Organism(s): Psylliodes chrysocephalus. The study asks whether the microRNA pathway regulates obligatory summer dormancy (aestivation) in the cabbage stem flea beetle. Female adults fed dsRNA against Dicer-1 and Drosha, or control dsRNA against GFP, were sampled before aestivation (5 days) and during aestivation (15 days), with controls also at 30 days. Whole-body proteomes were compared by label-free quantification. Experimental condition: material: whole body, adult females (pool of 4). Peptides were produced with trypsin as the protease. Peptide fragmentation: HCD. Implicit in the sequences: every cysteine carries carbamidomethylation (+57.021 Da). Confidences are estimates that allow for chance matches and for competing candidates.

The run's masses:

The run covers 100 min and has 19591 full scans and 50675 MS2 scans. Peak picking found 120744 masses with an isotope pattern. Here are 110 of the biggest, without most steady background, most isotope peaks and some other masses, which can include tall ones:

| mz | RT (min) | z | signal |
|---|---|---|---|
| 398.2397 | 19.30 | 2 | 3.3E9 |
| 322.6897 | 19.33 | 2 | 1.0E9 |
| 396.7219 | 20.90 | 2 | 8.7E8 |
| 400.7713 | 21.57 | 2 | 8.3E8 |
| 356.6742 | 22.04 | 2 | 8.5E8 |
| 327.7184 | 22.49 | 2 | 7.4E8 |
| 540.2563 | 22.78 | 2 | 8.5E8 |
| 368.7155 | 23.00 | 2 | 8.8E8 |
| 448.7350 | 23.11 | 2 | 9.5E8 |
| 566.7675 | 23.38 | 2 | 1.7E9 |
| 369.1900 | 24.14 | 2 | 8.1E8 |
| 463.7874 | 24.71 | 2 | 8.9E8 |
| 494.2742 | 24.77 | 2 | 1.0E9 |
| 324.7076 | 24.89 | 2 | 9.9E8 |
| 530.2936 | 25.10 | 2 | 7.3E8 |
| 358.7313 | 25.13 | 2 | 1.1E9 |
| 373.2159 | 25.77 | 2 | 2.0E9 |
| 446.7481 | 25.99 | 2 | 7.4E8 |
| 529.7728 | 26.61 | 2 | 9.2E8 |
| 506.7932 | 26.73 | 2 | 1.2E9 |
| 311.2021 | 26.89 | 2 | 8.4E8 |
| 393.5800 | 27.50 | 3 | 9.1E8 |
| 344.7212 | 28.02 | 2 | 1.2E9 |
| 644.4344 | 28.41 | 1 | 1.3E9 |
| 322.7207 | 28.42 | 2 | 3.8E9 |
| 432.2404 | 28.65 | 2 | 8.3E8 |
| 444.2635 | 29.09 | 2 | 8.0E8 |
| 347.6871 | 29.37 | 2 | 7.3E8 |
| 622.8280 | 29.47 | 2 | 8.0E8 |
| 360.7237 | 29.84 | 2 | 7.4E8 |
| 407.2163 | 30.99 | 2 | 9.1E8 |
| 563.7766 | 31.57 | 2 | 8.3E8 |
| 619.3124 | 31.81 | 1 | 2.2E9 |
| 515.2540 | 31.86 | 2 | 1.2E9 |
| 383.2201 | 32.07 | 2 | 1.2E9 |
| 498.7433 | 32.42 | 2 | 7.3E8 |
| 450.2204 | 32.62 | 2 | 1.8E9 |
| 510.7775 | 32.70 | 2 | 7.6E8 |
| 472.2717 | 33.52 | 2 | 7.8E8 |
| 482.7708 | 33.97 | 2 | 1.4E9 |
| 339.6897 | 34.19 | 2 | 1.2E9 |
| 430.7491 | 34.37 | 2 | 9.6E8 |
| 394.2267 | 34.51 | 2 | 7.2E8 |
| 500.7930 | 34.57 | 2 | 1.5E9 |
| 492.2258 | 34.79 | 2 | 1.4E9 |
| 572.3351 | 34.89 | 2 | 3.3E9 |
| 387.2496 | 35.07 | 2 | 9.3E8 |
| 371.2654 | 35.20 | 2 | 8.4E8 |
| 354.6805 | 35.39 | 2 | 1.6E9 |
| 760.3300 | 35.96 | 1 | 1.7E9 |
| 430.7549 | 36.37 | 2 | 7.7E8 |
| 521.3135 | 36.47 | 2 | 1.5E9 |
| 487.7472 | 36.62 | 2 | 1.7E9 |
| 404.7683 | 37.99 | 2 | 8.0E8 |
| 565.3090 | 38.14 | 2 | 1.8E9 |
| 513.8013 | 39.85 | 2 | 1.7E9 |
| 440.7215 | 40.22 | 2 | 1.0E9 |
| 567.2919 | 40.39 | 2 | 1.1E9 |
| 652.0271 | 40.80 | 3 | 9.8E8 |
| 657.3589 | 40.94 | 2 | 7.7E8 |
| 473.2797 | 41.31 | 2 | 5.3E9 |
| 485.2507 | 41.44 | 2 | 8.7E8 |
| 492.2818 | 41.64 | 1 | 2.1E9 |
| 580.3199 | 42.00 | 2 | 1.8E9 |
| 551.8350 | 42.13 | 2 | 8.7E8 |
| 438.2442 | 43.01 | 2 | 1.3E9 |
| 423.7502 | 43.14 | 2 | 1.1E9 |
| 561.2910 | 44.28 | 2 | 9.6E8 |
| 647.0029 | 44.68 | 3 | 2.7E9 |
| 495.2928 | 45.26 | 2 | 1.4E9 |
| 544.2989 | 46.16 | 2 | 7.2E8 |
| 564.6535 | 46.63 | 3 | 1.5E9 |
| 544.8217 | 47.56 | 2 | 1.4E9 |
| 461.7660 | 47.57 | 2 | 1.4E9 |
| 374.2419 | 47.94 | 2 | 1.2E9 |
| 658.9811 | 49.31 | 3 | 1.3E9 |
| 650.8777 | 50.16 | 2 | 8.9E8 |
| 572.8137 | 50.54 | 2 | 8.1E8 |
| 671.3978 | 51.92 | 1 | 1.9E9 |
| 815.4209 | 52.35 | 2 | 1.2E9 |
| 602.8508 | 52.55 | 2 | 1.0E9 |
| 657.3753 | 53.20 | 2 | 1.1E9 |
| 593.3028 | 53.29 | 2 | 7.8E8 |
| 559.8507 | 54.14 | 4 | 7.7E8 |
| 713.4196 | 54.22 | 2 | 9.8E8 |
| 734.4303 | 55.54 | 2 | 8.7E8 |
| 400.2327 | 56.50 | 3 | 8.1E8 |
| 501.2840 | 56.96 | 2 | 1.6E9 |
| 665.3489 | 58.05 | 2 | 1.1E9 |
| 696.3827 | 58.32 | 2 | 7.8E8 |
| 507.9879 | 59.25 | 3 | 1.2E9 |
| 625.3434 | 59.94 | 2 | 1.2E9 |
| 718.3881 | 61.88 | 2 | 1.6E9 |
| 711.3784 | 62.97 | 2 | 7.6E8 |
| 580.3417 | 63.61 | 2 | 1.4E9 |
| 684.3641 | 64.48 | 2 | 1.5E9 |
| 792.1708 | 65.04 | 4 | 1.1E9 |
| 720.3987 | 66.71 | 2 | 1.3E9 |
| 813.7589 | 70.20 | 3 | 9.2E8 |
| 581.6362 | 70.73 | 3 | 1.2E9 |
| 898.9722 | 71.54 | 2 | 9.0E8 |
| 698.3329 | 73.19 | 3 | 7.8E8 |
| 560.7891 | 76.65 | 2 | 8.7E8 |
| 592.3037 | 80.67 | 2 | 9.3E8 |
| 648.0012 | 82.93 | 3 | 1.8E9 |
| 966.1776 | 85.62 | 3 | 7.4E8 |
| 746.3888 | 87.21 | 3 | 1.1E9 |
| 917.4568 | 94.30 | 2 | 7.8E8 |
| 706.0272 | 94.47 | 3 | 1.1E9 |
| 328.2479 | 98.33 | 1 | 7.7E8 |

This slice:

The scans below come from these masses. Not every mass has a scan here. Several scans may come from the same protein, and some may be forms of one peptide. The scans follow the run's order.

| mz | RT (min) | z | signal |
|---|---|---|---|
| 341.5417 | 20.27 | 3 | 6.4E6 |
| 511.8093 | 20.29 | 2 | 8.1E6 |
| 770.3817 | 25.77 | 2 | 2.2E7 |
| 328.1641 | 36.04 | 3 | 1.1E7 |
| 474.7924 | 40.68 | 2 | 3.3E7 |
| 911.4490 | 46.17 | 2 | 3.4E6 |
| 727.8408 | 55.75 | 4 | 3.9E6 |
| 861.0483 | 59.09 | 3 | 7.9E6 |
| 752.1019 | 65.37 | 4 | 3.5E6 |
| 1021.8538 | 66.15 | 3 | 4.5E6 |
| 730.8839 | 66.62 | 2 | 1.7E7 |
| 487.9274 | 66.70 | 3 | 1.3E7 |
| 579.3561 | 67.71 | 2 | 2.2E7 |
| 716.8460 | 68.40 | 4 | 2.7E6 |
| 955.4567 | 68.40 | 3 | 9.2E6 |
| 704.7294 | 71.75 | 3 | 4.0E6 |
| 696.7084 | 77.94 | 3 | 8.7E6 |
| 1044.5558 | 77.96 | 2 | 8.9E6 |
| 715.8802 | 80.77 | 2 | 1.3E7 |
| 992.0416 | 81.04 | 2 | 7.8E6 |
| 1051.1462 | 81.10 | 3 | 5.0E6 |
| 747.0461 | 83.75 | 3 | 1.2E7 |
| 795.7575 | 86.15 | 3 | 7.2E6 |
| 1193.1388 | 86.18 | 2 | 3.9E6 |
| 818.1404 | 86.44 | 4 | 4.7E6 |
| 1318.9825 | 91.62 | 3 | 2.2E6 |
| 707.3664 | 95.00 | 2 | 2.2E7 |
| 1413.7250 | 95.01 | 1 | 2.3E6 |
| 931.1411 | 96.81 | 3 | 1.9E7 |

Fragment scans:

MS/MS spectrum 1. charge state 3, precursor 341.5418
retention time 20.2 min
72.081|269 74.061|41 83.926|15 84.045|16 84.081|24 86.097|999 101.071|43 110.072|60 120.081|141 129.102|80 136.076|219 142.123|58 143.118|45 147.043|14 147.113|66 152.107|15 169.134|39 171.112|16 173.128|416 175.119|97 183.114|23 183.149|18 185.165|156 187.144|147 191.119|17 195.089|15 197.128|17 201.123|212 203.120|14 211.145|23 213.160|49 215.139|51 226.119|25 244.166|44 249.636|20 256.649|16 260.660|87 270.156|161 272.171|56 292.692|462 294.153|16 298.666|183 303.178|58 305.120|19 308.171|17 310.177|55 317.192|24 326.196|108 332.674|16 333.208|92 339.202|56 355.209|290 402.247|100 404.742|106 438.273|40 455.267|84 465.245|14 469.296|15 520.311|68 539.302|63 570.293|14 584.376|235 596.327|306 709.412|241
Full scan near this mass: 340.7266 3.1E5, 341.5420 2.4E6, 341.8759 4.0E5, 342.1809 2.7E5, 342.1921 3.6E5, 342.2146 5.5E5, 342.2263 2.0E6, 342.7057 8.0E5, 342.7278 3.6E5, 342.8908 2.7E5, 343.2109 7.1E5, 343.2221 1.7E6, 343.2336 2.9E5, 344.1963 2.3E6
Top candidate: ITVLGHVQR, high, 99%
Protein: ATP-dependent 6-phosphofructokinase (PSYICH_LOCUS2601, A0A9P0CLU4)
Fragment annotation: imm V (72.081), imm T (74.061), imm Q-NH3 (84.045), imm L/I (86.097), imm Q (101.071), imm H (110.072), int. LG-CO (143.118), int. LG (171.112), int. TV-CO (173.128), y1 (175.119), int. TV-H2O (183.114), int. VL-CO (185.165), a2 (187.144), int. GH (195.089), b2-H2O (197.128), int. TV (201.123), int. VL (213.160), b2 (215.139), y4^2 (270.156), int. GHV (294.153), y5^2 (298.666), y2 (303.178), int. LGH (308.171), y6^2 (355.209), y3 (402.247), y7^2 (404.742), y8^2 (455.267), y4 (539.302), y5 (596.327), y6 (709.412)

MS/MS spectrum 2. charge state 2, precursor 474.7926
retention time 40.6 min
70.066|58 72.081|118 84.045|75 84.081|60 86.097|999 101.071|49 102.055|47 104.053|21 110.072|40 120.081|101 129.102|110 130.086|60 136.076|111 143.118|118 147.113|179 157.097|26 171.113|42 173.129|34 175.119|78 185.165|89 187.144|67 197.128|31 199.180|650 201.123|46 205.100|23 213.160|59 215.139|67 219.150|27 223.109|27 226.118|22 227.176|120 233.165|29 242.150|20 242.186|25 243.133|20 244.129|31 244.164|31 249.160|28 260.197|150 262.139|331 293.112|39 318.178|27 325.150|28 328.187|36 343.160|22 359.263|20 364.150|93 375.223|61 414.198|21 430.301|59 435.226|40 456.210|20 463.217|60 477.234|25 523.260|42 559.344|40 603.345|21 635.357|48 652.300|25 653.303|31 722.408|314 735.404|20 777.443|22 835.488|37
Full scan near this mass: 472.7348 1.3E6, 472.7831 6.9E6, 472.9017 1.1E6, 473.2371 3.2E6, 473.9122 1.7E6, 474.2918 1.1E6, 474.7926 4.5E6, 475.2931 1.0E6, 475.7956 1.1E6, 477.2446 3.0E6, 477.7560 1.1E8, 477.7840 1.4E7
Top candidate: LIYEAVLK, high, 99%
Protein: Xaa-Pro dipeptidase (PSYICH_LOCUS4536, A0A9P0CH63)
Fragment annotation: imm V (72.081), imm E-H2O (84.045), imm K-NH3 (84.081), imm L/I (86.097), imm E (102.055), y1-H2O (129.102), y1-NH3 (130.086), imm Y (136.076), int. AV-CO (143.118), y1 (147.113), int. AV (171.113), int. VL-CO (185.165), a2 (199.180), int. VL (213.160), b2 (227.176), y2-H2O (242.186), y2 (260.197), int. YE (293.112), y3 (359.263), int. YEA (364.150), y4 (430.301), int. YEAV (463.217), int. IYEA (477.234), y5 (559.344), y6 (722.408), y7 (835.488)
Further peaks fit a co-eluting peptide: ENVALQLEANYR [z=3] - y1 (175.119), b3 (343.160), b4 (414.198), y4 (523.260), y5 (652.300)

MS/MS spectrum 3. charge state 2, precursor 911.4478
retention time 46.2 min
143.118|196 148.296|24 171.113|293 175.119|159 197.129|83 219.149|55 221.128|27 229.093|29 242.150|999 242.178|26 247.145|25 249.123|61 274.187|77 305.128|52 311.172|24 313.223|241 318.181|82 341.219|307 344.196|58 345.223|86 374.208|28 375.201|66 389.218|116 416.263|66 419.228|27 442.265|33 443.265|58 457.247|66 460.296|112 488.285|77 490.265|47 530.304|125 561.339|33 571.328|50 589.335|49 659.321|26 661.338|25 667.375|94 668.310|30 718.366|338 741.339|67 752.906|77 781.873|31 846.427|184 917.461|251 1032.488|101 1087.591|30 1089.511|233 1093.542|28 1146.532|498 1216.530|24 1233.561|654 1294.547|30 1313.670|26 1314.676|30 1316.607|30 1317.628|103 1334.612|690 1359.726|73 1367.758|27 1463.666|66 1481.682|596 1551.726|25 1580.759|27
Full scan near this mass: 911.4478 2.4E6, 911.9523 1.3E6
Top candidate: GLAVFTSGGDAQGMNAAVR, high, 99%
Protein: ATP-dependent 6-phosphofructokinase (PSYICH_LOCUS2601, A0A9P0CLU4)
Fragment annotation: a2 (143.118), b2 (171.113), y1 (175.119), int. VF-CO (219.149), int. FT-CO (221.128), b3 (242.150), int. VF (247.145), int. FT (249.123), y2 (274.187), a4 (313.223), int. AVF (318.181), b4 (341.219), y3 (345.223), y4 (416.263), int. AVFT (419.228), b5 (488.285), y5 (530.304), a6 (561.339), b6-H2O (571.328), b6 (589.335), y7 (718.366), y15^2 (741.339), y16-H2O^2 (781.873), y8 (846.427), y9 (917.461), y10 (1032.488), y11 (1089.511), y12 (1146.532), y13-NH3 (1216.530), y13 (1233.561), y14-H2O (1316.607), y14 (1334.612), y15-H2O (1463.666), y15 (1481.682), y16 (1580.759)

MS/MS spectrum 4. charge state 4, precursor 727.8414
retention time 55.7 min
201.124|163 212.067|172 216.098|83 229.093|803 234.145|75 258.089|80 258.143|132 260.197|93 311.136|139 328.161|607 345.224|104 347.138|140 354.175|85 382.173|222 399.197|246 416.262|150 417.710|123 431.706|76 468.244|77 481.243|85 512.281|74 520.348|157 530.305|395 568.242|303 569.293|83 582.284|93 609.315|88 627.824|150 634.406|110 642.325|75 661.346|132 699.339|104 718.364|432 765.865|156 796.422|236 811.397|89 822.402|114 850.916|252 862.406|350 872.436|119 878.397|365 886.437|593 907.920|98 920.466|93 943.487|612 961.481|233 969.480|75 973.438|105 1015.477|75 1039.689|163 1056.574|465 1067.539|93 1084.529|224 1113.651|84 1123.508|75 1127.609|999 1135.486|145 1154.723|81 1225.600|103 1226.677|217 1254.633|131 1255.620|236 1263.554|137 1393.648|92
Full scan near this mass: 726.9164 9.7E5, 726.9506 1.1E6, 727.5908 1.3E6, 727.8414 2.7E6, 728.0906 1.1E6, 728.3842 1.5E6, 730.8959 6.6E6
Top candidate: GLRGEEGYVMAVMHIGAPCCGMNAAVR picked at isotope +2, high, 99%
Protein: ATP-dependent 6-phosphofructokinase (PSYICH_LOCUS2601, A0A9P0CLU4)
Fragment annotation: y3 (345.224), y4 (416.262), b8^2 (431.706), b9^2 (481.243), y5 (530.305), y10^2 (568.242), b11^2 (582.284), b6 (642.325), y6 (661.346), b7 (699.339), y7 (718.364), b14^2 (765.865), b15^2 (822.402), b16^2 (850.916), b8 (862.406), y8 (878.397), b17^2 (886.437), y17^2 (907.920), b9 (961.481), y18^2 (973.438), b21^2 (1123.508), y10 (1135.486), y12 (1263.554), b13 (1393.648)

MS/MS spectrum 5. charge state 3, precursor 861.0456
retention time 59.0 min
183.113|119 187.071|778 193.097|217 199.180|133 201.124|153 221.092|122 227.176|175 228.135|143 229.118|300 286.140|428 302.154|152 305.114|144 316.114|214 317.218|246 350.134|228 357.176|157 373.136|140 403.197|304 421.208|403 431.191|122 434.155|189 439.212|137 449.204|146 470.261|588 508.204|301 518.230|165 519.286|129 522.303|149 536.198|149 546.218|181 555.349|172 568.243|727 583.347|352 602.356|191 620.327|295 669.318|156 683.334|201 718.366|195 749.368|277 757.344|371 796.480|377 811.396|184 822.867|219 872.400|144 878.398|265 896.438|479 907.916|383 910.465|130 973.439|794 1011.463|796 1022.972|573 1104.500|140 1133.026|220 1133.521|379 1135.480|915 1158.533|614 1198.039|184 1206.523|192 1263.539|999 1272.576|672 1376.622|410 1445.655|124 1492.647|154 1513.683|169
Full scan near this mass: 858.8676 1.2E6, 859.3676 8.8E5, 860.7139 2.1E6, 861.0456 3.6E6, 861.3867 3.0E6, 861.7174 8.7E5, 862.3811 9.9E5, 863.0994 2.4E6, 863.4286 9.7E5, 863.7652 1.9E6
Top candidate: GEEGYVMAVMHIGAPCCGMNAAVR picked at isotope +1, high, 99%
Protein: ATP-dependent 6-phosphofructokinase (PSYICH_LOCUS2601, A0A9P0CLU4)
Fragment annotation: b2 (187.071), int. GY-CO (193.097), int. GY (221.092), int. VMA (302.154), b3 (316.114), int. EGY (350.134), b4 (373.136), y8-NH3^2 (431.191), int. AVMH (439.212), int. EGYV (449.204), a5 (508.204), b5 (536.198), y10^2 (568.243), y7 (718.366), y14^2 (757.344), y15^2 (822.867), y16^2 (872.400), y8 (878.398), y17^2 (907.916), y18^2 (973.439), y19^2 (1022.972), y20^2 (1104.500), y10 (1135.480), y11 (1206.523), y12 (1263.539), y13 (1376.622), b14 (1445.655), y14 (1513.683)

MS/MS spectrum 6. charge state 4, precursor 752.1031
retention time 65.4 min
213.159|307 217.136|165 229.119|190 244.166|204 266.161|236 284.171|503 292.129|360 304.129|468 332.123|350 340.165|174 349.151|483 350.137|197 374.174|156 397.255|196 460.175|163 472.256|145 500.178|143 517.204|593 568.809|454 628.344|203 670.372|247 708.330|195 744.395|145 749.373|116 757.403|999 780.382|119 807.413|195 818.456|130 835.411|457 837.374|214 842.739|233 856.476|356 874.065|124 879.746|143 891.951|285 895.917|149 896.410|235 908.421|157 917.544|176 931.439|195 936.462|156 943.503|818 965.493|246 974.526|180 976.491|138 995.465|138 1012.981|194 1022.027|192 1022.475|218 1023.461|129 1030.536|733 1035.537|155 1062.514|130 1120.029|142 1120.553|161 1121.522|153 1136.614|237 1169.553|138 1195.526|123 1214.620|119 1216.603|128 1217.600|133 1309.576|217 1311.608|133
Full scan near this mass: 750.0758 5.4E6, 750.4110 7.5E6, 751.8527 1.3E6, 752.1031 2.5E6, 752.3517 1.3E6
Top candidate: EGYQGMVDGGEHIVEANWSSVSCIIHK picked at isotope +3, low, 45%; alternatively EGYQGMVDGGEHIVEAN(deam)WSSVSCIIHK picked at isotope +2, low, 45%
Deamidation and a 13C precursor both add about 1 Da.
Protein: ATP-dependent 6-phosphofructokinase (PSYICH_LOCUS2601, A0A9P0CLU4)
Fragment annotation (top candidate): y2-H2O (266.161), y2 (284.171), b3-H2O (332.123), int. GYQ (349.151), b3 (350.137), y3 (397.255), y8^2 (472.256), b5-H2O (517.204), y5 (670.372), y6 (757.403), y7 (856.476), y8 (943.503), y9 (1030.536), y10 (1216.603), y10+i (1217.600)

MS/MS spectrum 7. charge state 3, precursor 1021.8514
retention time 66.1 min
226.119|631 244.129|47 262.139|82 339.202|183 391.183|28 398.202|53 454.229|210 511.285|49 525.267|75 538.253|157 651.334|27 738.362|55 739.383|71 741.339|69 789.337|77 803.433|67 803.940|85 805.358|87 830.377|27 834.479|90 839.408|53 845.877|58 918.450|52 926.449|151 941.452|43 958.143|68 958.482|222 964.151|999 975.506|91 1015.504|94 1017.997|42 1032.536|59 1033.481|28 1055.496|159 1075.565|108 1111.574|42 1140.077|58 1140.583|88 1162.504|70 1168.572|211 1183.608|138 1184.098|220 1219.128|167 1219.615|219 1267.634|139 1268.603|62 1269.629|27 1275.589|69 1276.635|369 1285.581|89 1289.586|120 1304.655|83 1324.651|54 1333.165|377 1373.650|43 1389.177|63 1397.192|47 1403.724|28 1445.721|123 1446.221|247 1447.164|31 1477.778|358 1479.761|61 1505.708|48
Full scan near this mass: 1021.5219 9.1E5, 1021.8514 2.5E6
Top candidate: no peptide assigned

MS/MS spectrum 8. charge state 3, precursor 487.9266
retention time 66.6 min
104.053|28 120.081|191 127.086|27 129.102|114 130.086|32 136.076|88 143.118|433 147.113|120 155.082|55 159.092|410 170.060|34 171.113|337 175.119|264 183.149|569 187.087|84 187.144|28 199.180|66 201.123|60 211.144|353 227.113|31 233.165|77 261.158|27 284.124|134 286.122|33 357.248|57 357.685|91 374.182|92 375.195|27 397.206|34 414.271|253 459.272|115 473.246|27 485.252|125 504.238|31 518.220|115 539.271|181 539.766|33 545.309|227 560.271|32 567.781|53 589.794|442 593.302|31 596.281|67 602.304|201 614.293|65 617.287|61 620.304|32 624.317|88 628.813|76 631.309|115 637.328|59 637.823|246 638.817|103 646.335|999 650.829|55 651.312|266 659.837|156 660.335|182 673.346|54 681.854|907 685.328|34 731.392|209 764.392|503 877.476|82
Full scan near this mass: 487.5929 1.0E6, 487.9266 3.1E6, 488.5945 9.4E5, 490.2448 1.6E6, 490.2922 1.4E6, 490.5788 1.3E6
Top candidate: LPADYAVWMGPLK picked at isotope +1, high, 99%
Protein: Xaa-Pro dipeptidase (PSYICH_LOCUS4536, A0A9P0CH63)
Fragment annotation: imm M (104.053), y1-H2O (129.102), y1-NH3 (130.086), imm Y (136.076), y1 (147.113), imm W (159.092), a2 (183.149), b2 (211.144), int. PAD (284.124), int. MGP (286.122), y3 (357.248), y6-NH3^2 (357.685), b4 (397.206), y4 (414.271), int. PADYA (518.220), y5 (545.309), b5 (560.271), b6 (631.309), y6 (731.392)

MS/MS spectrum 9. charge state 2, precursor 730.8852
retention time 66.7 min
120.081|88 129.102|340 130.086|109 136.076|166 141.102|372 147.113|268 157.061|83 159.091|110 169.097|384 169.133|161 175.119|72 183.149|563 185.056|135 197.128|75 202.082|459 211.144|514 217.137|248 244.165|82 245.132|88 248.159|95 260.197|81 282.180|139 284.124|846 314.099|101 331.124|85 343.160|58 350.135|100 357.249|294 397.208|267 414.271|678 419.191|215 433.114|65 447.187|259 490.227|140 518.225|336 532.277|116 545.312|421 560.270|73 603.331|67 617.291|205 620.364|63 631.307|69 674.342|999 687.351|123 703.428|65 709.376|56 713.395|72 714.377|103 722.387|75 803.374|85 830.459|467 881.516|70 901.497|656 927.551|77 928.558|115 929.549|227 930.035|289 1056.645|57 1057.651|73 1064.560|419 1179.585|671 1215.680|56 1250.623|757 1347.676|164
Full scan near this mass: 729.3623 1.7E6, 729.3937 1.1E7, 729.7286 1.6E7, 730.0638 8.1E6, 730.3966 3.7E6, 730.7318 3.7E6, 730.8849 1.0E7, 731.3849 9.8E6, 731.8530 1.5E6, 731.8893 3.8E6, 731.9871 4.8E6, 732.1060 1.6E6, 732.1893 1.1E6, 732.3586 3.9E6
Top candidate: LPADYAVWMGPLK, high, 99%
Protein: Xaa-Pro dipeptidase (PSYICH_LOCUS4536, A0A9P0CH63)
Fragment annotation: y1-H2O (129.102), y1-NH3 (130.086), imm Y (136.076), int. PA-CO (141.102), y1 (147.113), imm W (159.091), int. PA (169.097), a2 (183.149), b2 (211.144), y2 (260.197), b3 (282.180), int. PAD (284.124), int. ADY (350.135), y3 (357.249), b4 (397.208), y4 (414.271), int. PADY (447.187), int. PADYA (518.225), a5 (532.277), y5 (545.312), b5 (560.270), int. PADYAV (617.291), b6 (631.307), y12^2 (674.342), y7 (830.459), y8 (901.497), y9 (1064.560), y10 (1179.585), y11 (1250.623), y12 (1347.676)

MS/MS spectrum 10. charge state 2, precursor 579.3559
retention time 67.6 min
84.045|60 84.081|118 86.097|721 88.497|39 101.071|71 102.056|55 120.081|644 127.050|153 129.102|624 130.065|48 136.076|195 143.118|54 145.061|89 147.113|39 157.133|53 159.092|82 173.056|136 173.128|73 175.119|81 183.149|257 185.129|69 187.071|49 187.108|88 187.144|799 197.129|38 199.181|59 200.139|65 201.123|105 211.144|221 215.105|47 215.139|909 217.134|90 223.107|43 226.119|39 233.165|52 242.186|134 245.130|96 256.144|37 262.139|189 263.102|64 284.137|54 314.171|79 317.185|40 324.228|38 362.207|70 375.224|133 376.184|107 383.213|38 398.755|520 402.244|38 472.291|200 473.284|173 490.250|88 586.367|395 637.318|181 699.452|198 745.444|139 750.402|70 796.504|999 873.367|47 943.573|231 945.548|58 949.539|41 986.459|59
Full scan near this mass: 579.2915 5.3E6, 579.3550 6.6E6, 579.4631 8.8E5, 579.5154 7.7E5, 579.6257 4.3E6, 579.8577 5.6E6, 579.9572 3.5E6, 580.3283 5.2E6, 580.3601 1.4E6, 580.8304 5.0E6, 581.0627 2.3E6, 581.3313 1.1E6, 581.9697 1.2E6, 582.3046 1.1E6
Top candidate: TLFPIIANLR, high, 99%
Protein: Xaa-Pro dipeptidase (PSYICH_LOCUS4536, A0A9P0CH63)
Fragment annotation: imm L/I (86.097), imm F (120.081), int. IA-CO (157.133), y1 (175.119), int. PI-CO (183.149), int. IA (185.129), a2 (187.144), b2-H2O (197.129), int. PI (211.144), b2 (215.139), int. FP-CO (217.134), int. FP (245.130), int. PII (324.228), b3 (362.207), y7^2 (398.755), y3 (402.244), y8^2 (472.291), y4 (473.284), y5 (586.367), y6 (699.452), y7 (796.504), y8 (943.573)

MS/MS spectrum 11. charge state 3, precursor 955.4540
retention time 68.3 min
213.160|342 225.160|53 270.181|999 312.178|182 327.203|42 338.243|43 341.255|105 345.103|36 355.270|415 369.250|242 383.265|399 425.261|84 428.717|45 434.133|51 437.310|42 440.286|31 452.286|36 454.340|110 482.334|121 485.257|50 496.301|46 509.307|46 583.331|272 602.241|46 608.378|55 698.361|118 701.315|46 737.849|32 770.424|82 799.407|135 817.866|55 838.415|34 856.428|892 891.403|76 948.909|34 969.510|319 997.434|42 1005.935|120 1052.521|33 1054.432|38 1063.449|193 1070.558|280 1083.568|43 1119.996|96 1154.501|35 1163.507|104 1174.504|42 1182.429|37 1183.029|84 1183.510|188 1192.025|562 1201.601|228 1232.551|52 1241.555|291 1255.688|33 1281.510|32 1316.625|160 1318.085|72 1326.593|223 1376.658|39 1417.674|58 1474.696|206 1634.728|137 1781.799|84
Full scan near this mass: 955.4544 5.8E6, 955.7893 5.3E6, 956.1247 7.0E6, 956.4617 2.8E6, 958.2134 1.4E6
Top candidate: IVGLVGSIDNDFCGTDMTIGTDSALHR, high, 99%
Protein: ATP-dependent 6-phosphofructokinase (PSYICH_LOCUS2601, A0A9P0CLU4)
Fragment annotation: b2 (213.160), b3 (270.181), y2 (312.178), int. GLVG (327.203), int. DND (345.103), a4 (355.270), int. VGLV (369.250), b4 (383.265), y3 (425.261), y8^2 (428.717), int. CGTD (434.133), a5 (454.340), b5 (482.334), y9^2 (485.257), y4 (496.301), y5 (583.331), b7-H2O (608.378), y6 (698.361), y14^2 (737.849), y7 (799.407), y15^2 (817.866), y8-H2O (838.415), y8 (856.428), y16^2 (891.403), y17^2 (948.909), y9 (969.510), y18^2 (1005.935), y19^2 (1063.449), y10 (1070.558), b11 (1083.568), y20^2 (1119.996), y21-H2O^2 (1154.501), y21^2 (1163.507), y22-NH3^2 (1183.510), y22^2 (1192.025), y11 (1201.601), y23-H2O^2 (1232.551), y23^2 (1241.555), y12 (1316.625), y25-NH3^2 (1318.085), y25^2 (1326.593), y13 (1417.674), y14 (1474.696), y15 (1634.728), y16 (1781.799)

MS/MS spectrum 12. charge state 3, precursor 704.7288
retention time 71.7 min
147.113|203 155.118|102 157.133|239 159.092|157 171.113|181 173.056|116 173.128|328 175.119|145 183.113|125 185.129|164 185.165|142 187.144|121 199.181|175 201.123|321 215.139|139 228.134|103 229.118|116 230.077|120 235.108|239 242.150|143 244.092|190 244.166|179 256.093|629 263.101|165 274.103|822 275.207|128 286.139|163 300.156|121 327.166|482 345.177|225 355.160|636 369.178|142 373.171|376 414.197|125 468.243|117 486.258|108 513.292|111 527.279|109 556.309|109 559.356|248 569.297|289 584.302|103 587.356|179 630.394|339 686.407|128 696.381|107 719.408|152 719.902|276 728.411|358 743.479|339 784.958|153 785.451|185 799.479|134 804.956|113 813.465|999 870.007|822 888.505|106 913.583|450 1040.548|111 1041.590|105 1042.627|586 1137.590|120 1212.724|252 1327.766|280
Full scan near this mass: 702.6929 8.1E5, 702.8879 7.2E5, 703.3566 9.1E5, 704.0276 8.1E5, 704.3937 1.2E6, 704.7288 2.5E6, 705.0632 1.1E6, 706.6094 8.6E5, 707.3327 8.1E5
Top candidate: GDTVLGIQDGIEGLLAGNIKK picked at isotope +1, high, 99%
Protein: ATP-dependent 6-phosphofructokinase (PSYICH_LOCUS2601, A0A9P0CLU4)
Fragment annotation: y1 (147.113), int. LA-CO (157.133), int. LG (171.113), b2 (173.056), int. TV-CO (173.128), int. TV-H2O (183.113), int. LA (185.129), int. TV (201.123), int. NI (228.134), int. IQ (242.150), int. QD (244.092), b3-H2O (256.093), b3 (274.103), y2 (275.207), int. DGI (286.139), int. GIE (300.156), a4 (345.177), b4-H2O (355.160), b4 (373.171), int. GIQD (414.197), b5-H2O (468.243), b5 (486.258), y5 (559.356), y6 (630.394), y14-H2O^2 (719.408), y14-NH3^2 (719.902), y14^2 (728.411), y7 (743.479), y15^2 (784.958), y16-NH3^2 (804.956), y16^2 (813.465), y17^2 (870.007), y9 (913.583), y10 (1042.627), y12 (1212.724), y13 (1327.766)

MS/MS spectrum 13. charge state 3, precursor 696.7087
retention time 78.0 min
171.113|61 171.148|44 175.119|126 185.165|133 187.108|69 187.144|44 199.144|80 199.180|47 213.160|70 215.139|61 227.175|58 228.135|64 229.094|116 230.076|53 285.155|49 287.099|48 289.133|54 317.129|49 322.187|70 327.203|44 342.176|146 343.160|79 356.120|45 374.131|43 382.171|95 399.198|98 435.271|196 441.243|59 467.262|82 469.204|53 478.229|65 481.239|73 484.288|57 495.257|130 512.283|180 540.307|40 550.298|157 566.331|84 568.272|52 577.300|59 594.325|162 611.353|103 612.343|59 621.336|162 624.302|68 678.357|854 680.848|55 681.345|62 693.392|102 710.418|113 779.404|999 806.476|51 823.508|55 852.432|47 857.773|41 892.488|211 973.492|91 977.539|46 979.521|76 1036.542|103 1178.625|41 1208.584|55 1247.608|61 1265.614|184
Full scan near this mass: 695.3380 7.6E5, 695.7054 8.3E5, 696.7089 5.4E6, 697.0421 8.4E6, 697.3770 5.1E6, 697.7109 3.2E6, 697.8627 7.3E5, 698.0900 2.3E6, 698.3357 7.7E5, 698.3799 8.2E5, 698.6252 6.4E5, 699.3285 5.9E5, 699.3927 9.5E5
Top candidate: GINNLVVIGGDGSLTGADLFR, high, 99%
Protein: ATP-dependent 6-phosphofructokinase (PSYICH_LOCUS2601, A0A9P0CLU4)
Fragment annotation: b2 (171.113), int. VV-CO (171.148), y1 (175.119), int. LV-CO (185.165), int. LT-CO (187.144), int. VV (199.144), int. LV (213.160), int. LT (215.139), int. IN (228.135), int. NN (229.094), int. GGD (230.076), b3 (285.155), int. GGDG (287.099), y2 (322.187), int. NLV (327.203), int. INN (342.176), int. IGGD (343.160), b4-NH3 (382.171), b4 (399.198), y3 (435.271), int. NNLV (441.243), a5 (484.288), b5-NH3 (495.257), b5 (512.283), y4 (550.298), b6-NH3 (594.325), b6 (611.353), y5 (621.336), y13-H2O^2 (624.302), y6 (678.357), y14-H2O^2 (680.848), y14-NH3^2 (681.345), b7-NH3 (693.392), b7 (710.418), y7 (779.404), b8-NH3 (806.476), b8 (823.508), y8 (892.488), y9 (979.521), y10 (1036.542), b13-H2O (1178.625), y12 (1208.584), y13-H2O (1247.608), y13 (1265.614)

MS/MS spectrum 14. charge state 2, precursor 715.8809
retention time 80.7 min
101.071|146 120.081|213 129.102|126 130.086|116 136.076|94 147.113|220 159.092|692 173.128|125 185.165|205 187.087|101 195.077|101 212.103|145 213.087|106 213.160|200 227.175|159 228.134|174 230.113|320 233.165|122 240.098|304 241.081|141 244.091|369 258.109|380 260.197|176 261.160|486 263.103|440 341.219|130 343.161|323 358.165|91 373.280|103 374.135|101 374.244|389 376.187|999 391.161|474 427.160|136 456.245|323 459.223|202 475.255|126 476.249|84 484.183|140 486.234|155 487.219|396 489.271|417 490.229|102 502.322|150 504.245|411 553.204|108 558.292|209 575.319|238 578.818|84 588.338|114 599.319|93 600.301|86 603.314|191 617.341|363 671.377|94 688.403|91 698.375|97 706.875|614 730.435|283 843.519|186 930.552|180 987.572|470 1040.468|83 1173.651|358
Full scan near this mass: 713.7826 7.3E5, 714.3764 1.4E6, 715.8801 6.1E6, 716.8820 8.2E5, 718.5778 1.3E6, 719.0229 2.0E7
Top candidate: QEWGSLLDELLK, high, 99%
Protein: ATP-dependent 6-phosphofructokinase (PSYICH_LOCUS2601, A0A9P0CLU4)
Fragment annotation: a1 (101.071), y1-H2O (129.102), y1-NH3 (130.086), y1 (147.113), imm W (159.092), a2 (230.113), b2-H2O (240.098), b2-NH3 (241.081), b2 (258.109), y2 (260.197), y3 (373.280), b3-NH3 (427.160), b4-NH3 (484.183), y4 (502.322), y10-NH3^2 (578.818), prec-H2O^2 (706.875), y6 (730.435), y7 (843.519), y8 (930.552), y9 (987.572), b9-H2O (1040.468), y10 (1173.651)

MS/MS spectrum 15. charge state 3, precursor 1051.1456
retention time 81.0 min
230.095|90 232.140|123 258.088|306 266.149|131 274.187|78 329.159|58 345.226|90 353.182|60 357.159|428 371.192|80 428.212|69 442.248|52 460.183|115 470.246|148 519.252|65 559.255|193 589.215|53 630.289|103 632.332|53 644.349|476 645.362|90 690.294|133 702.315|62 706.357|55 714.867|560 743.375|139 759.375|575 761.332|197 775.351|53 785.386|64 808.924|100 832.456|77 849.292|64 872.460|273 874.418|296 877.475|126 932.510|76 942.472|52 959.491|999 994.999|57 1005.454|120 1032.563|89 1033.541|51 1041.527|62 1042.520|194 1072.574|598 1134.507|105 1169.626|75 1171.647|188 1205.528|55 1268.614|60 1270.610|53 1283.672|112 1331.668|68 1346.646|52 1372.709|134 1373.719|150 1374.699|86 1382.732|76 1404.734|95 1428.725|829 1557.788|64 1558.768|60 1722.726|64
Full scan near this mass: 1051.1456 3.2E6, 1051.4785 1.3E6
Top candidate: MGAEAVMALMEADDSAEPCVISLDGNQAVR picked at isotope +1, high, 99%
Protein: ATP-dependent 6-phosphofructokinase (PSYICH_LOCUS2601, A0A9P0CLU4)
Fragment annotation: int. PC-CO (230.095), int. PC (258.088), y2 (274.187), y3 (345.226), int. PCV (357.159), y7-H2O^2 (371.192), b5 (460.183), int. PCVI (470.246), b6 (559.255), y6 (644.349), b7 (690.294), y13-NH3^2 (706.357), y13^2 (714.867), y7 (759.375), b8 (761.332), y8 (872.460), b9 (874.418), y9-NH3 (942.472), y9 (959.491), b10 (1005.454), y10 (1072.574), b11 (1134.507), y11 (1171.647), b12 (1205.528), y12 (1331.668), y13 (1428.725), y14 (1557.788), b17 (1722.726)

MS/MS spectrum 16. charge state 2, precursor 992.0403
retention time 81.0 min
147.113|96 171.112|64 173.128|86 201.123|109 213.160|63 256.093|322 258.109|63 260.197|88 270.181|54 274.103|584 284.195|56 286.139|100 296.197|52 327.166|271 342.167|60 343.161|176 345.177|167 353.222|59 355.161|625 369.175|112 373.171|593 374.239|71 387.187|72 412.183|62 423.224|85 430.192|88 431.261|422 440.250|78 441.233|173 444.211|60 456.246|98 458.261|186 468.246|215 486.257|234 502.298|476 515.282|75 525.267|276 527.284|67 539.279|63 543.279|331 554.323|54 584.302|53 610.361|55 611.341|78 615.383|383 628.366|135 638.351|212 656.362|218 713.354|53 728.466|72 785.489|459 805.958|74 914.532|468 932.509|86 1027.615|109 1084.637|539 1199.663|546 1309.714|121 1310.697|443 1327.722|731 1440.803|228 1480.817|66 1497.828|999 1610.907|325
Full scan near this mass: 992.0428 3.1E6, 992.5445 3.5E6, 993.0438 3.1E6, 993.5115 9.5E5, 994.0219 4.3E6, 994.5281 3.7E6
Top candidate: GDTVLGIQDGIEGLLAGNIK, high, 99%
Protein: ATP-dependent 6-phosphofructokinase (PSYICH_LOCUS2601, A0A9P0CLU4)
Fragment annotation: y1 (147.113), int. LG (171.112), int. TV-CO (173.128), int. TV (201.123), int. VL (213.160), b3-H2O (256.093), y2 (260.197), int. VLG (270.181), b3 (274.103), int. LGI (284.195), int. DGI (286.139), a4 (345.177), b4-H2O (355.161), b4 (373.171), y3 (374.239), y4 (431.261), a5 (458.261), b5-H2O (468.246), b5 (486.257), y5 (502.298), a6 (515.282), b6-H2O (525.267), b6 (543.279), y6 (615.383), a7 (628.366), b7-H2O (638.351), b7 (656.362), y7 (728.466), y8 (785.489), y16^2 (805.958), y9 (914.532), y10 (1027.615), y11 (1084.637), y12 (1199.663), y13-H2O (1309.714), y13-NH3 (1310.697), y13 (1327.722), y14 (1440.803), y15 (1497.828), y16 (1610.907)

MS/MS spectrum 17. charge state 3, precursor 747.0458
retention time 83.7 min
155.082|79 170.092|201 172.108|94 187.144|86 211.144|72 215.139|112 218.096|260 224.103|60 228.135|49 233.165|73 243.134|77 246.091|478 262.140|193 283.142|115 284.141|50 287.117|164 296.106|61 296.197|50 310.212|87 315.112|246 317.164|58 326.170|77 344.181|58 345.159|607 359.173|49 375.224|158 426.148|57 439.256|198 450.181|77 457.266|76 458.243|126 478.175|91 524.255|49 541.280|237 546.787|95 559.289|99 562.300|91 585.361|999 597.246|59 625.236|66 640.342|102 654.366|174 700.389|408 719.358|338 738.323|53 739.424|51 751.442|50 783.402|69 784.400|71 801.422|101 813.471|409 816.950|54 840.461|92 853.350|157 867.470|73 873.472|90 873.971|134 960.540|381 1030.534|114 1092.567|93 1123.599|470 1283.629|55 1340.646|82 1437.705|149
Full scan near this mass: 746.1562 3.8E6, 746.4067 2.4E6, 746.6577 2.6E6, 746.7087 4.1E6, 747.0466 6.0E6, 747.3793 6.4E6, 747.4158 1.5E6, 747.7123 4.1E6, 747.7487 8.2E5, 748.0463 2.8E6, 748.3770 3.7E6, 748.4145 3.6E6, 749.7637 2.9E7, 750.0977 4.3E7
Top candidate: NMVLTIEPGCYFIDPLLDK picked at isotope +1, high, 99%
Protein: Xaa-Pro dipeptidase (PSYICH_LOCUS4536, A0A9P0CH63)
Fragment annotation: int. PG (155.082), int. LT-CO (187.144), int. PL (211.144), int. LT (215.139), a2 (218.096), int. IE (243.134), b2 (246.091), y2 (262.140), int. PGC (315.112), a3 (317.164), int. IDP (326.170), int. TIE (344.181), b3 (345.159), y3 (375.224), int. IDPL (439.256), int. LTIE (457.266), b4 (458.243), int. PGCY (478.175), b5-H2O (541.280), b5 (559.289), y9^2 (562.300), y5 (585.361), b6-H2O (654.366), y6 (700.389), y12^2 (719.358), int. PGCYFI (738.323), b7-H2O (783.402), b7-H2O+i (784.400), b7 (801.422), y7 (813.471), y8 (960.540), y9 (1123.599), y10 (1283.629), y11 (1340.646), y12 (1437.705)

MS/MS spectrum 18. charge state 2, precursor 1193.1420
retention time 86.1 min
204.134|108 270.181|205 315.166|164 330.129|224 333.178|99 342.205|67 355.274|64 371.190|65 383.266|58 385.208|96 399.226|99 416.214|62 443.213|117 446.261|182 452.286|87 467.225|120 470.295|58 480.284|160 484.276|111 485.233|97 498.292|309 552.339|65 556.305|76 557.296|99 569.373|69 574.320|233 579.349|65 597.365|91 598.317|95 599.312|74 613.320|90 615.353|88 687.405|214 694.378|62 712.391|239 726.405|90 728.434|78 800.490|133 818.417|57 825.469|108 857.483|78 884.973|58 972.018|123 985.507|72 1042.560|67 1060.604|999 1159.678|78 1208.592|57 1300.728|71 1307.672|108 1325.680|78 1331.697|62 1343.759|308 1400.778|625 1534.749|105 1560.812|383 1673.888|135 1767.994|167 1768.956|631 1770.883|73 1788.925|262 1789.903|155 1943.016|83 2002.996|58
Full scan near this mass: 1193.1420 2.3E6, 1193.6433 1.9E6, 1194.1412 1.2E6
Top candidate: VGLLDVDLCGPSVPYLLQLEGK, high, 99%
Protein: Cytosolic Fe-S cluster assembly factor NUBP2 homolog (PSYICH_LOCUS12642, A0A9P0GFZ9)
Fragment annotation: y2 (204.134), b3 (270.181), y3-H2O (315.166), int. DVD (330.129), y3 (333.178), int. LLD (342.205), int. QLE (371.190), b4 (383.266), int. GLLD (399.226), int. LDVD (443.213), y4 (446.261), a5 (470.295), b5-H2O (480.284), int. LQLE (484.276), b5 (498.292), y5-H2O (556.305), y5-NH3 (557.296), y5 (574.320), b6-H2O (579.349), b6 (597.365), int. PYLLQ (615.353), y6 (687.405), b7-H2O (694.378), b7 (712.391), int. PYLLQL (728.434), y7 (800.490), b8 (825.469), b9 (985.507), y9 (1060.604), y10 (1159.678), b12-H2O (1208.592), b13-H2O (1307.672), b13 (1325.680), y12 (1343.759), y13 (1400.778), y14 (1560.812), y15 (1673.888), y16 (1788.925)

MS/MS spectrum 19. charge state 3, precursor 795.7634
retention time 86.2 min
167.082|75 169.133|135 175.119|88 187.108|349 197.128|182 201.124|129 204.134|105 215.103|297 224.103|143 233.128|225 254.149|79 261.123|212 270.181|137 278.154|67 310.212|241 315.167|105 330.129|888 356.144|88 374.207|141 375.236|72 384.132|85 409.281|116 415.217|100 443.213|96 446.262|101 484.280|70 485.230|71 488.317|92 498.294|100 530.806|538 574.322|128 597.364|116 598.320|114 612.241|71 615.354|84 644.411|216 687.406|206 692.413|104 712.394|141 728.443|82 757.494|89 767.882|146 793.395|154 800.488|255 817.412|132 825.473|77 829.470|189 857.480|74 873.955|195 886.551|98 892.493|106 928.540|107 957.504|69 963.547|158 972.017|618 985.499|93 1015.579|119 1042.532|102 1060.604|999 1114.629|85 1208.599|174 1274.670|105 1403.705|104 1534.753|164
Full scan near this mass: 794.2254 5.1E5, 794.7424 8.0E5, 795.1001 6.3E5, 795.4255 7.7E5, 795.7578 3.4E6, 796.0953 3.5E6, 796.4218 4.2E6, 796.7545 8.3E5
Same neutral mass as scan 18, at another charge and at about the same time. Recurring here: that scan's b8, b9, y2, y4, y5, y6, y7 and y9.
Top candidate: VGLLDVDLCGPSVPYLLQLEGK, high, 99%
Protein: Cytosolic Fe-S cluster assembly factor NUBP2 homolog (PSYICH_LOCUS12642, A0A9P0GFZ9)
Fragment annotation: y2-NH3 (187.108), y2 (204.134), b3 (270.181), y3-H2O (315.167), int. DVD (330.129), int. PYL (374.207), int. LDVD (443.213), y4 (446.262), int. LQLE (484.280), b5 (498.294), y9^2 (530.806), y5 (574.322), b6 (597.364), int. PYLLQ (615.354), y6 (687.406), b7 (712.394), y7 (800.488), b8 (825.473), a9 (957.504), y8 (963.547), b9 (985.499), b10 (1042.532), y9 (1060.604), b12-H2O (1208.599)

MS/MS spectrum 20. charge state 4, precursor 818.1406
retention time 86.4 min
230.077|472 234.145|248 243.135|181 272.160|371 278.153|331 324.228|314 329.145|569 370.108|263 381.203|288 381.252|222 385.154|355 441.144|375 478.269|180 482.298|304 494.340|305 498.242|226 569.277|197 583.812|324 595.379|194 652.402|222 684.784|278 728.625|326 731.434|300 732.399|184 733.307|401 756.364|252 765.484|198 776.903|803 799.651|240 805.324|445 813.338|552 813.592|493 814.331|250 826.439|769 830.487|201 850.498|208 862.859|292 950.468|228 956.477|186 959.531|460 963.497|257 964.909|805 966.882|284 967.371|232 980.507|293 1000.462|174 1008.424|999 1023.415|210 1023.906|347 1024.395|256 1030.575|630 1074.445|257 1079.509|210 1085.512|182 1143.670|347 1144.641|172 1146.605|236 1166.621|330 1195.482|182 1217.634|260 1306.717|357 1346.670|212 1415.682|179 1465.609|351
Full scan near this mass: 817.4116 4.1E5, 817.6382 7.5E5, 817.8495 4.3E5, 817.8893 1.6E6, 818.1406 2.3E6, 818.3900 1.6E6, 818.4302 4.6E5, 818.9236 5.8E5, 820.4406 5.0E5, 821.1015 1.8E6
Top candidate: TGIPIIGIIENMSGFVCPHCSDCTNIFSK picked at isotope +2, fairly high, 90%
Protein: Cytosolic Fe-S cluster assembly factor NUBP2 homolog (PSYICH_LOCUS12642, A0A9P0GFZ9)
Fragment annotation: y2 (234.145), b3 (272.160), int. IPI (324.228), b5 (482.298), b6 (595.379), b7 (652.402), y11^2 (684.784), y12^2 (733.307), b8 (765.484), y13^2 (813.338), y14^2 (862.859), y16^2 (964.909), y17^2 (1008.424), y20^2 (1195.482), y12 (1465.609)

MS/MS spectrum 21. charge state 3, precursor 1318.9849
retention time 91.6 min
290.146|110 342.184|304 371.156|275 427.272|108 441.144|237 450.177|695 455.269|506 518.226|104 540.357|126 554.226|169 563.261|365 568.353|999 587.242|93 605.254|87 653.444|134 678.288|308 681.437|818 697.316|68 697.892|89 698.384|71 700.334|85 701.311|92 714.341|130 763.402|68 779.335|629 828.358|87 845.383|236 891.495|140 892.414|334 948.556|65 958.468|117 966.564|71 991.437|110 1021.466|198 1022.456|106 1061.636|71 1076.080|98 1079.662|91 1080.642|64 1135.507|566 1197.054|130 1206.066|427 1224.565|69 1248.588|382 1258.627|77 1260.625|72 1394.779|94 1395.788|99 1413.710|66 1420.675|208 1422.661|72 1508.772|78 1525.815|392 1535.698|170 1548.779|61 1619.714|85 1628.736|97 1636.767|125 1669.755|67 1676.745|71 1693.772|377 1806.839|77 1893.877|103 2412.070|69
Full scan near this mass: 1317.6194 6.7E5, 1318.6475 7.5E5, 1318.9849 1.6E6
Top candidate: IPMILIPSTISNNM(ox)PGTDFSLGTDTALNEITDICDR picked at isotope +3, medium, 70%; alternatively IPMILIPSTISNNMP(ox)GTDFSLGTDTALNEITDICDR picked at isotope +3, very low, 15%; alternatively something unlisted, very low, 15%
The peaks do not settle the modification site.
Protein: ATP-dependent 6-phosphofructokinase (PSYICH_LOCUS2601, A0A9P0CLU4)
Fragment annotation (top candidate): y2 (290.146), b3 (342.184), int. PGTD (371.156), a4 (427.272), y3 (450.177), b4 (455.269), int. PGTDF (518.226), a5 (540.357), y4 (563.261), b5 (568.353), int. PGTDFS (605.254), a6 (653.444), y5 (678.288), b6 (681.437), y6 (779.335), y7 (892.414), b9-H2O (948.556), b9 (966.564), y8 (1021.466), b10-H2O (1061.636), b10 (1079.662), y9 (1135.507), y22-H2O^2 (1197.054), y22^2 (1206.066), y10 (1248.588), b13 (1394.779), b13+i (1395.788), y12 (1420.675), y13 (1535.698), y14-NH3 (1619.714), y15-NH3 (1676.745), y15 (1693.772), y16 (1806.839), y17 (1893.877)

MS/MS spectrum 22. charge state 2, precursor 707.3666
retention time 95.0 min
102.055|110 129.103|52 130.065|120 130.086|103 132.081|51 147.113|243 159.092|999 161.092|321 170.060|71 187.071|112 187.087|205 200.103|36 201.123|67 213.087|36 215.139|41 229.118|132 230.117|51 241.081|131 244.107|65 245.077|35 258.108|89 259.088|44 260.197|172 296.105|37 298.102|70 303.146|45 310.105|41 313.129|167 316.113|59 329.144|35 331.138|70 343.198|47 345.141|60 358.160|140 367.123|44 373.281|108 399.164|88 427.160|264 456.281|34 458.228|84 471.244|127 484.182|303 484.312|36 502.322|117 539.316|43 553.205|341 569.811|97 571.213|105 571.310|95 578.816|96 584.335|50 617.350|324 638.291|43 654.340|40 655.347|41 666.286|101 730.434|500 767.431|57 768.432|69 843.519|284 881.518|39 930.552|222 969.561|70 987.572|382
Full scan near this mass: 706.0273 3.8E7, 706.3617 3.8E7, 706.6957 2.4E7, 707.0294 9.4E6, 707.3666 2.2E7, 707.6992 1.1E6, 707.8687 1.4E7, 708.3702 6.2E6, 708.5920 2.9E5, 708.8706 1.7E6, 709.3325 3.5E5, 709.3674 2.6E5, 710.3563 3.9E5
Relative to scan 14, this peptide measures about 17.03 Da lighter. The peaks in common include that scan's y1, y2, y3, y4, y6, y7, y8 and y9. Moved by the same mass: that scan's b2 to 241.081.
Top candidate: (pyro)-QEWGSLLDELLK, high, 99%
Protein: ATP-dependent 6-phosphofructokinase (PSYICH_LOCUS2601, A0A9P0CLU4)
Fragment annotation: imm E (102.055), y1-H2O (129.103), y1-NH3 (130.086), y1 (147.113), imm W (159.092), int. SL (201.123), a2 (213.087), int. LD (229.118), b2 (241.081), int. WG (244.107), int. DE (245.077), y2 (260.197), int. WGS-H2O (313.129), int. WGS (331.138), int. LDE (358.160), y3 (373.281), a3 (399.164), b3 (427.160), int. LLDE (471.244), b4 (484.182), y4-H2O (484.312), y4 (502.322), b5-H2O (553.205), b5 (571.213), y10-NH3^2 (578.816), y5 (617.350), b6-H2O (666.286), y6 (730.434), y7 (843.519), y8 (930.552), y9-H2O (969.561), y9 (987.572)

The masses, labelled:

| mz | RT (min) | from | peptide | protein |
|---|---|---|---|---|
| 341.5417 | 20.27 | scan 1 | ITVLGHVQR | ATP-dependent 6-phosphofructokinase (A0A9P0CLU4) |
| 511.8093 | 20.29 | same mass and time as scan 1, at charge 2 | ITVLGHVQR | ATP-dependent 6-phosphofructokinase (A0A9P0CLU4) |
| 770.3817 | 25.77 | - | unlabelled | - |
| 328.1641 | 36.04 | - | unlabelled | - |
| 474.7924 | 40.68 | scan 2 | LIYEAVLK | Xaa-Pro dipeptidase (A0A9P0CH63) |
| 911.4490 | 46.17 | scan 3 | GLAVFTSGGDAQGMNAAVR | ATP-dependent 6-phosphofructokinase (A0A9P0CLU4) |
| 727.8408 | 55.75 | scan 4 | GLRGEEGYVMAVMHIGAPCCGMNAAVR picked at isotope +2 | ATP-dependent 6-phosphofructokinase (A0A9P0CLU4) |
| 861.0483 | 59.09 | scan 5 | GEEGYVMAVMHIGAPCCGMNAAVR picked at isotope +1 | ATP-dependent 6-phosphofructokinase (A0A9P0CLU4) |
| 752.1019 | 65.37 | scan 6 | EGYQGMVDGGEHIVEANWSSVSCIIHK picked at isotope +3 (uncertain) | ATP-dependent 6-phosphofructokinase (A0A9P0CLU4) |
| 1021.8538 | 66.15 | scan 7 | unlabelled | - |
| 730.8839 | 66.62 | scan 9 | LPADYAVWMGPLK | Xaa-Pro dipeptidase (A0A9P0CH63) |
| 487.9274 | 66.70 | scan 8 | LPADYAVWMGPLK picked at isotope +1 | Xaa-Pro dipeptidase (A0A9P0CH63) |
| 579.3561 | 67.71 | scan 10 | TLFPIIANLR | Xaa-Pro dipeptidase (A0A9P0CH63) |
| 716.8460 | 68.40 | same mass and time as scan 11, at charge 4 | IVGLVGSIDNDFCGTDMTIGTDSALHR | ATP-dependent 6-phosphofructokinase (A0A9P0CLU4) |
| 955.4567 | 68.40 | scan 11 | IVGLVGSIDNDFCGTDMTIGTDSALHR | ATP-dependent 6-phosphofructokinase (A0A9P0CLU4) |
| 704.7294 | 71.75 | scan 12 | GDTVLGIQDGIEGLLAGNIKK picked at isotope +1 | ATP-dependent 6-phosphofructokinase (A0A9P0CLU4) |
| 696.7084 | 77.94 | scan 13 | GINNLVVIGGDGSLTGADLFR | ATP-dependent 6-phosphofructokinase (A0A9P0CLU4) |
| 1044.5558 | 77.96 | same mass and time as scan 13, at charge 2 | GINNLVVIGGDGSLTGADLFR | ATP-dependent 6-phosphofructokinase (A0A9P0CLU4) |
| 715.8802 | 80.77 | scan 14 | QEWGSLLDELLK | ATP-dependent 6-phosphofructokinase (A0A9P0CLU4) |
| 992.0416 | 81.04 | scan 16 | GDTVLGIQDGIEGLLAGNIK | ATP-dependent 6-phosphofructokinase (A0A9P0CLU4) |
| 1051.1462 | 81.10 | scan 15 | MGAEAVMALMEADDSAEPCVISLDGNQAVR picked at isotope +1 | ATP-dependent 6-phosphofructokinase (A0A9P0CLU4) |
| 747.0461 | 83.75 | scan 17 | NMVLTIEPGCYFIDPLLDK picked at isotope +1 | Xaa-Pro dipeptidase (A0A9P0CH63) |
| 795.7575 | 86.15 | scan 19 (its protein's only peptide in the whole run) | VGLLDVDLCGPSVPYLLQLEGK | Cytosolic Fe-S cluster assembly factor NUBP2 homolog (A0A9P0GFZ9) (rests on one peptide) |
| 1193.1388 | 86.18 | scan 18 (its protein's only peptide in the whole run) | VGLLDVDLCGPSVPYLLQLEGK | Cytosolic Fe-S cluster assembly factor NUBP2 homolog (A0A9P0GFZ9) (rests on one peptide) |
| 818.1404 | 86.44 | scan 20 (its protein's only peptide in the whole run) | TGIPIIGIIENMSGFVCPHCSDCTNIFSK picked at isotope +2 | Cytosolic Fe-S cluster assembly factor NUBP2 homolog (A0A9P0GFZ9) (rests on one peptide) |
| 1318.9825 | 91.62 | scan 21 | IPMILIPSTISNNM(ox)PGTDFSLGTDTALNEITDICDR picked at isotope +3 (site uncertain) | ATP-dependent 6-phosphofructokinase (A0A9P0CLU4) |
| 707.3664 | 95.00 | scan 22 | (pyro)-QEWGSLLDELLK | ATP-dependent 6-phosphofructokinase (A0A9P0CLU4) |
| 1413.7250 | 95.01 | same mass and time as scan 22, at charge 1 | (pyro)-QEWGSLLDELLK | ATP-dependent 6-phosphofructokinase (A0A9P0CLU4) |
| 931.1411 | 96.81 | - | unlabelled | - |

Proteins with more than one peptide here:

- Scans 1, 3, 4, 5, 6, 11, 12, 13, 14, 15, 16, 21 and 22: 12 peptides of ATP-dependent 6-phosphofructokinase (PSYICH_LOCUS2601, A0A9P0CLU4). These scans cover residues 23-41, 59-85, 115-147, 164-190, 299-307, 322-351, 408-434, 444-464 and 534-569 of its 825 residues.
- Scans 2, 8, 9, 10 and 17: 4 peptides of Xaa-Pro dipeptidase (PSYICH_LOCUS4536, A0A9P0CH63). These scans cover residues 100-112, 175-184, 304-311 and 407-425 of its 490 residues.
- Scans 18, 19 and 20: 2 peptides of Cytosolic Fe-S cluster assembly factor NUBP2 homolog (PSYICH_LOCUS12642, A0A9P0GFZ9). These scans cover residues 38-59 and 172-200 of its 255 residues.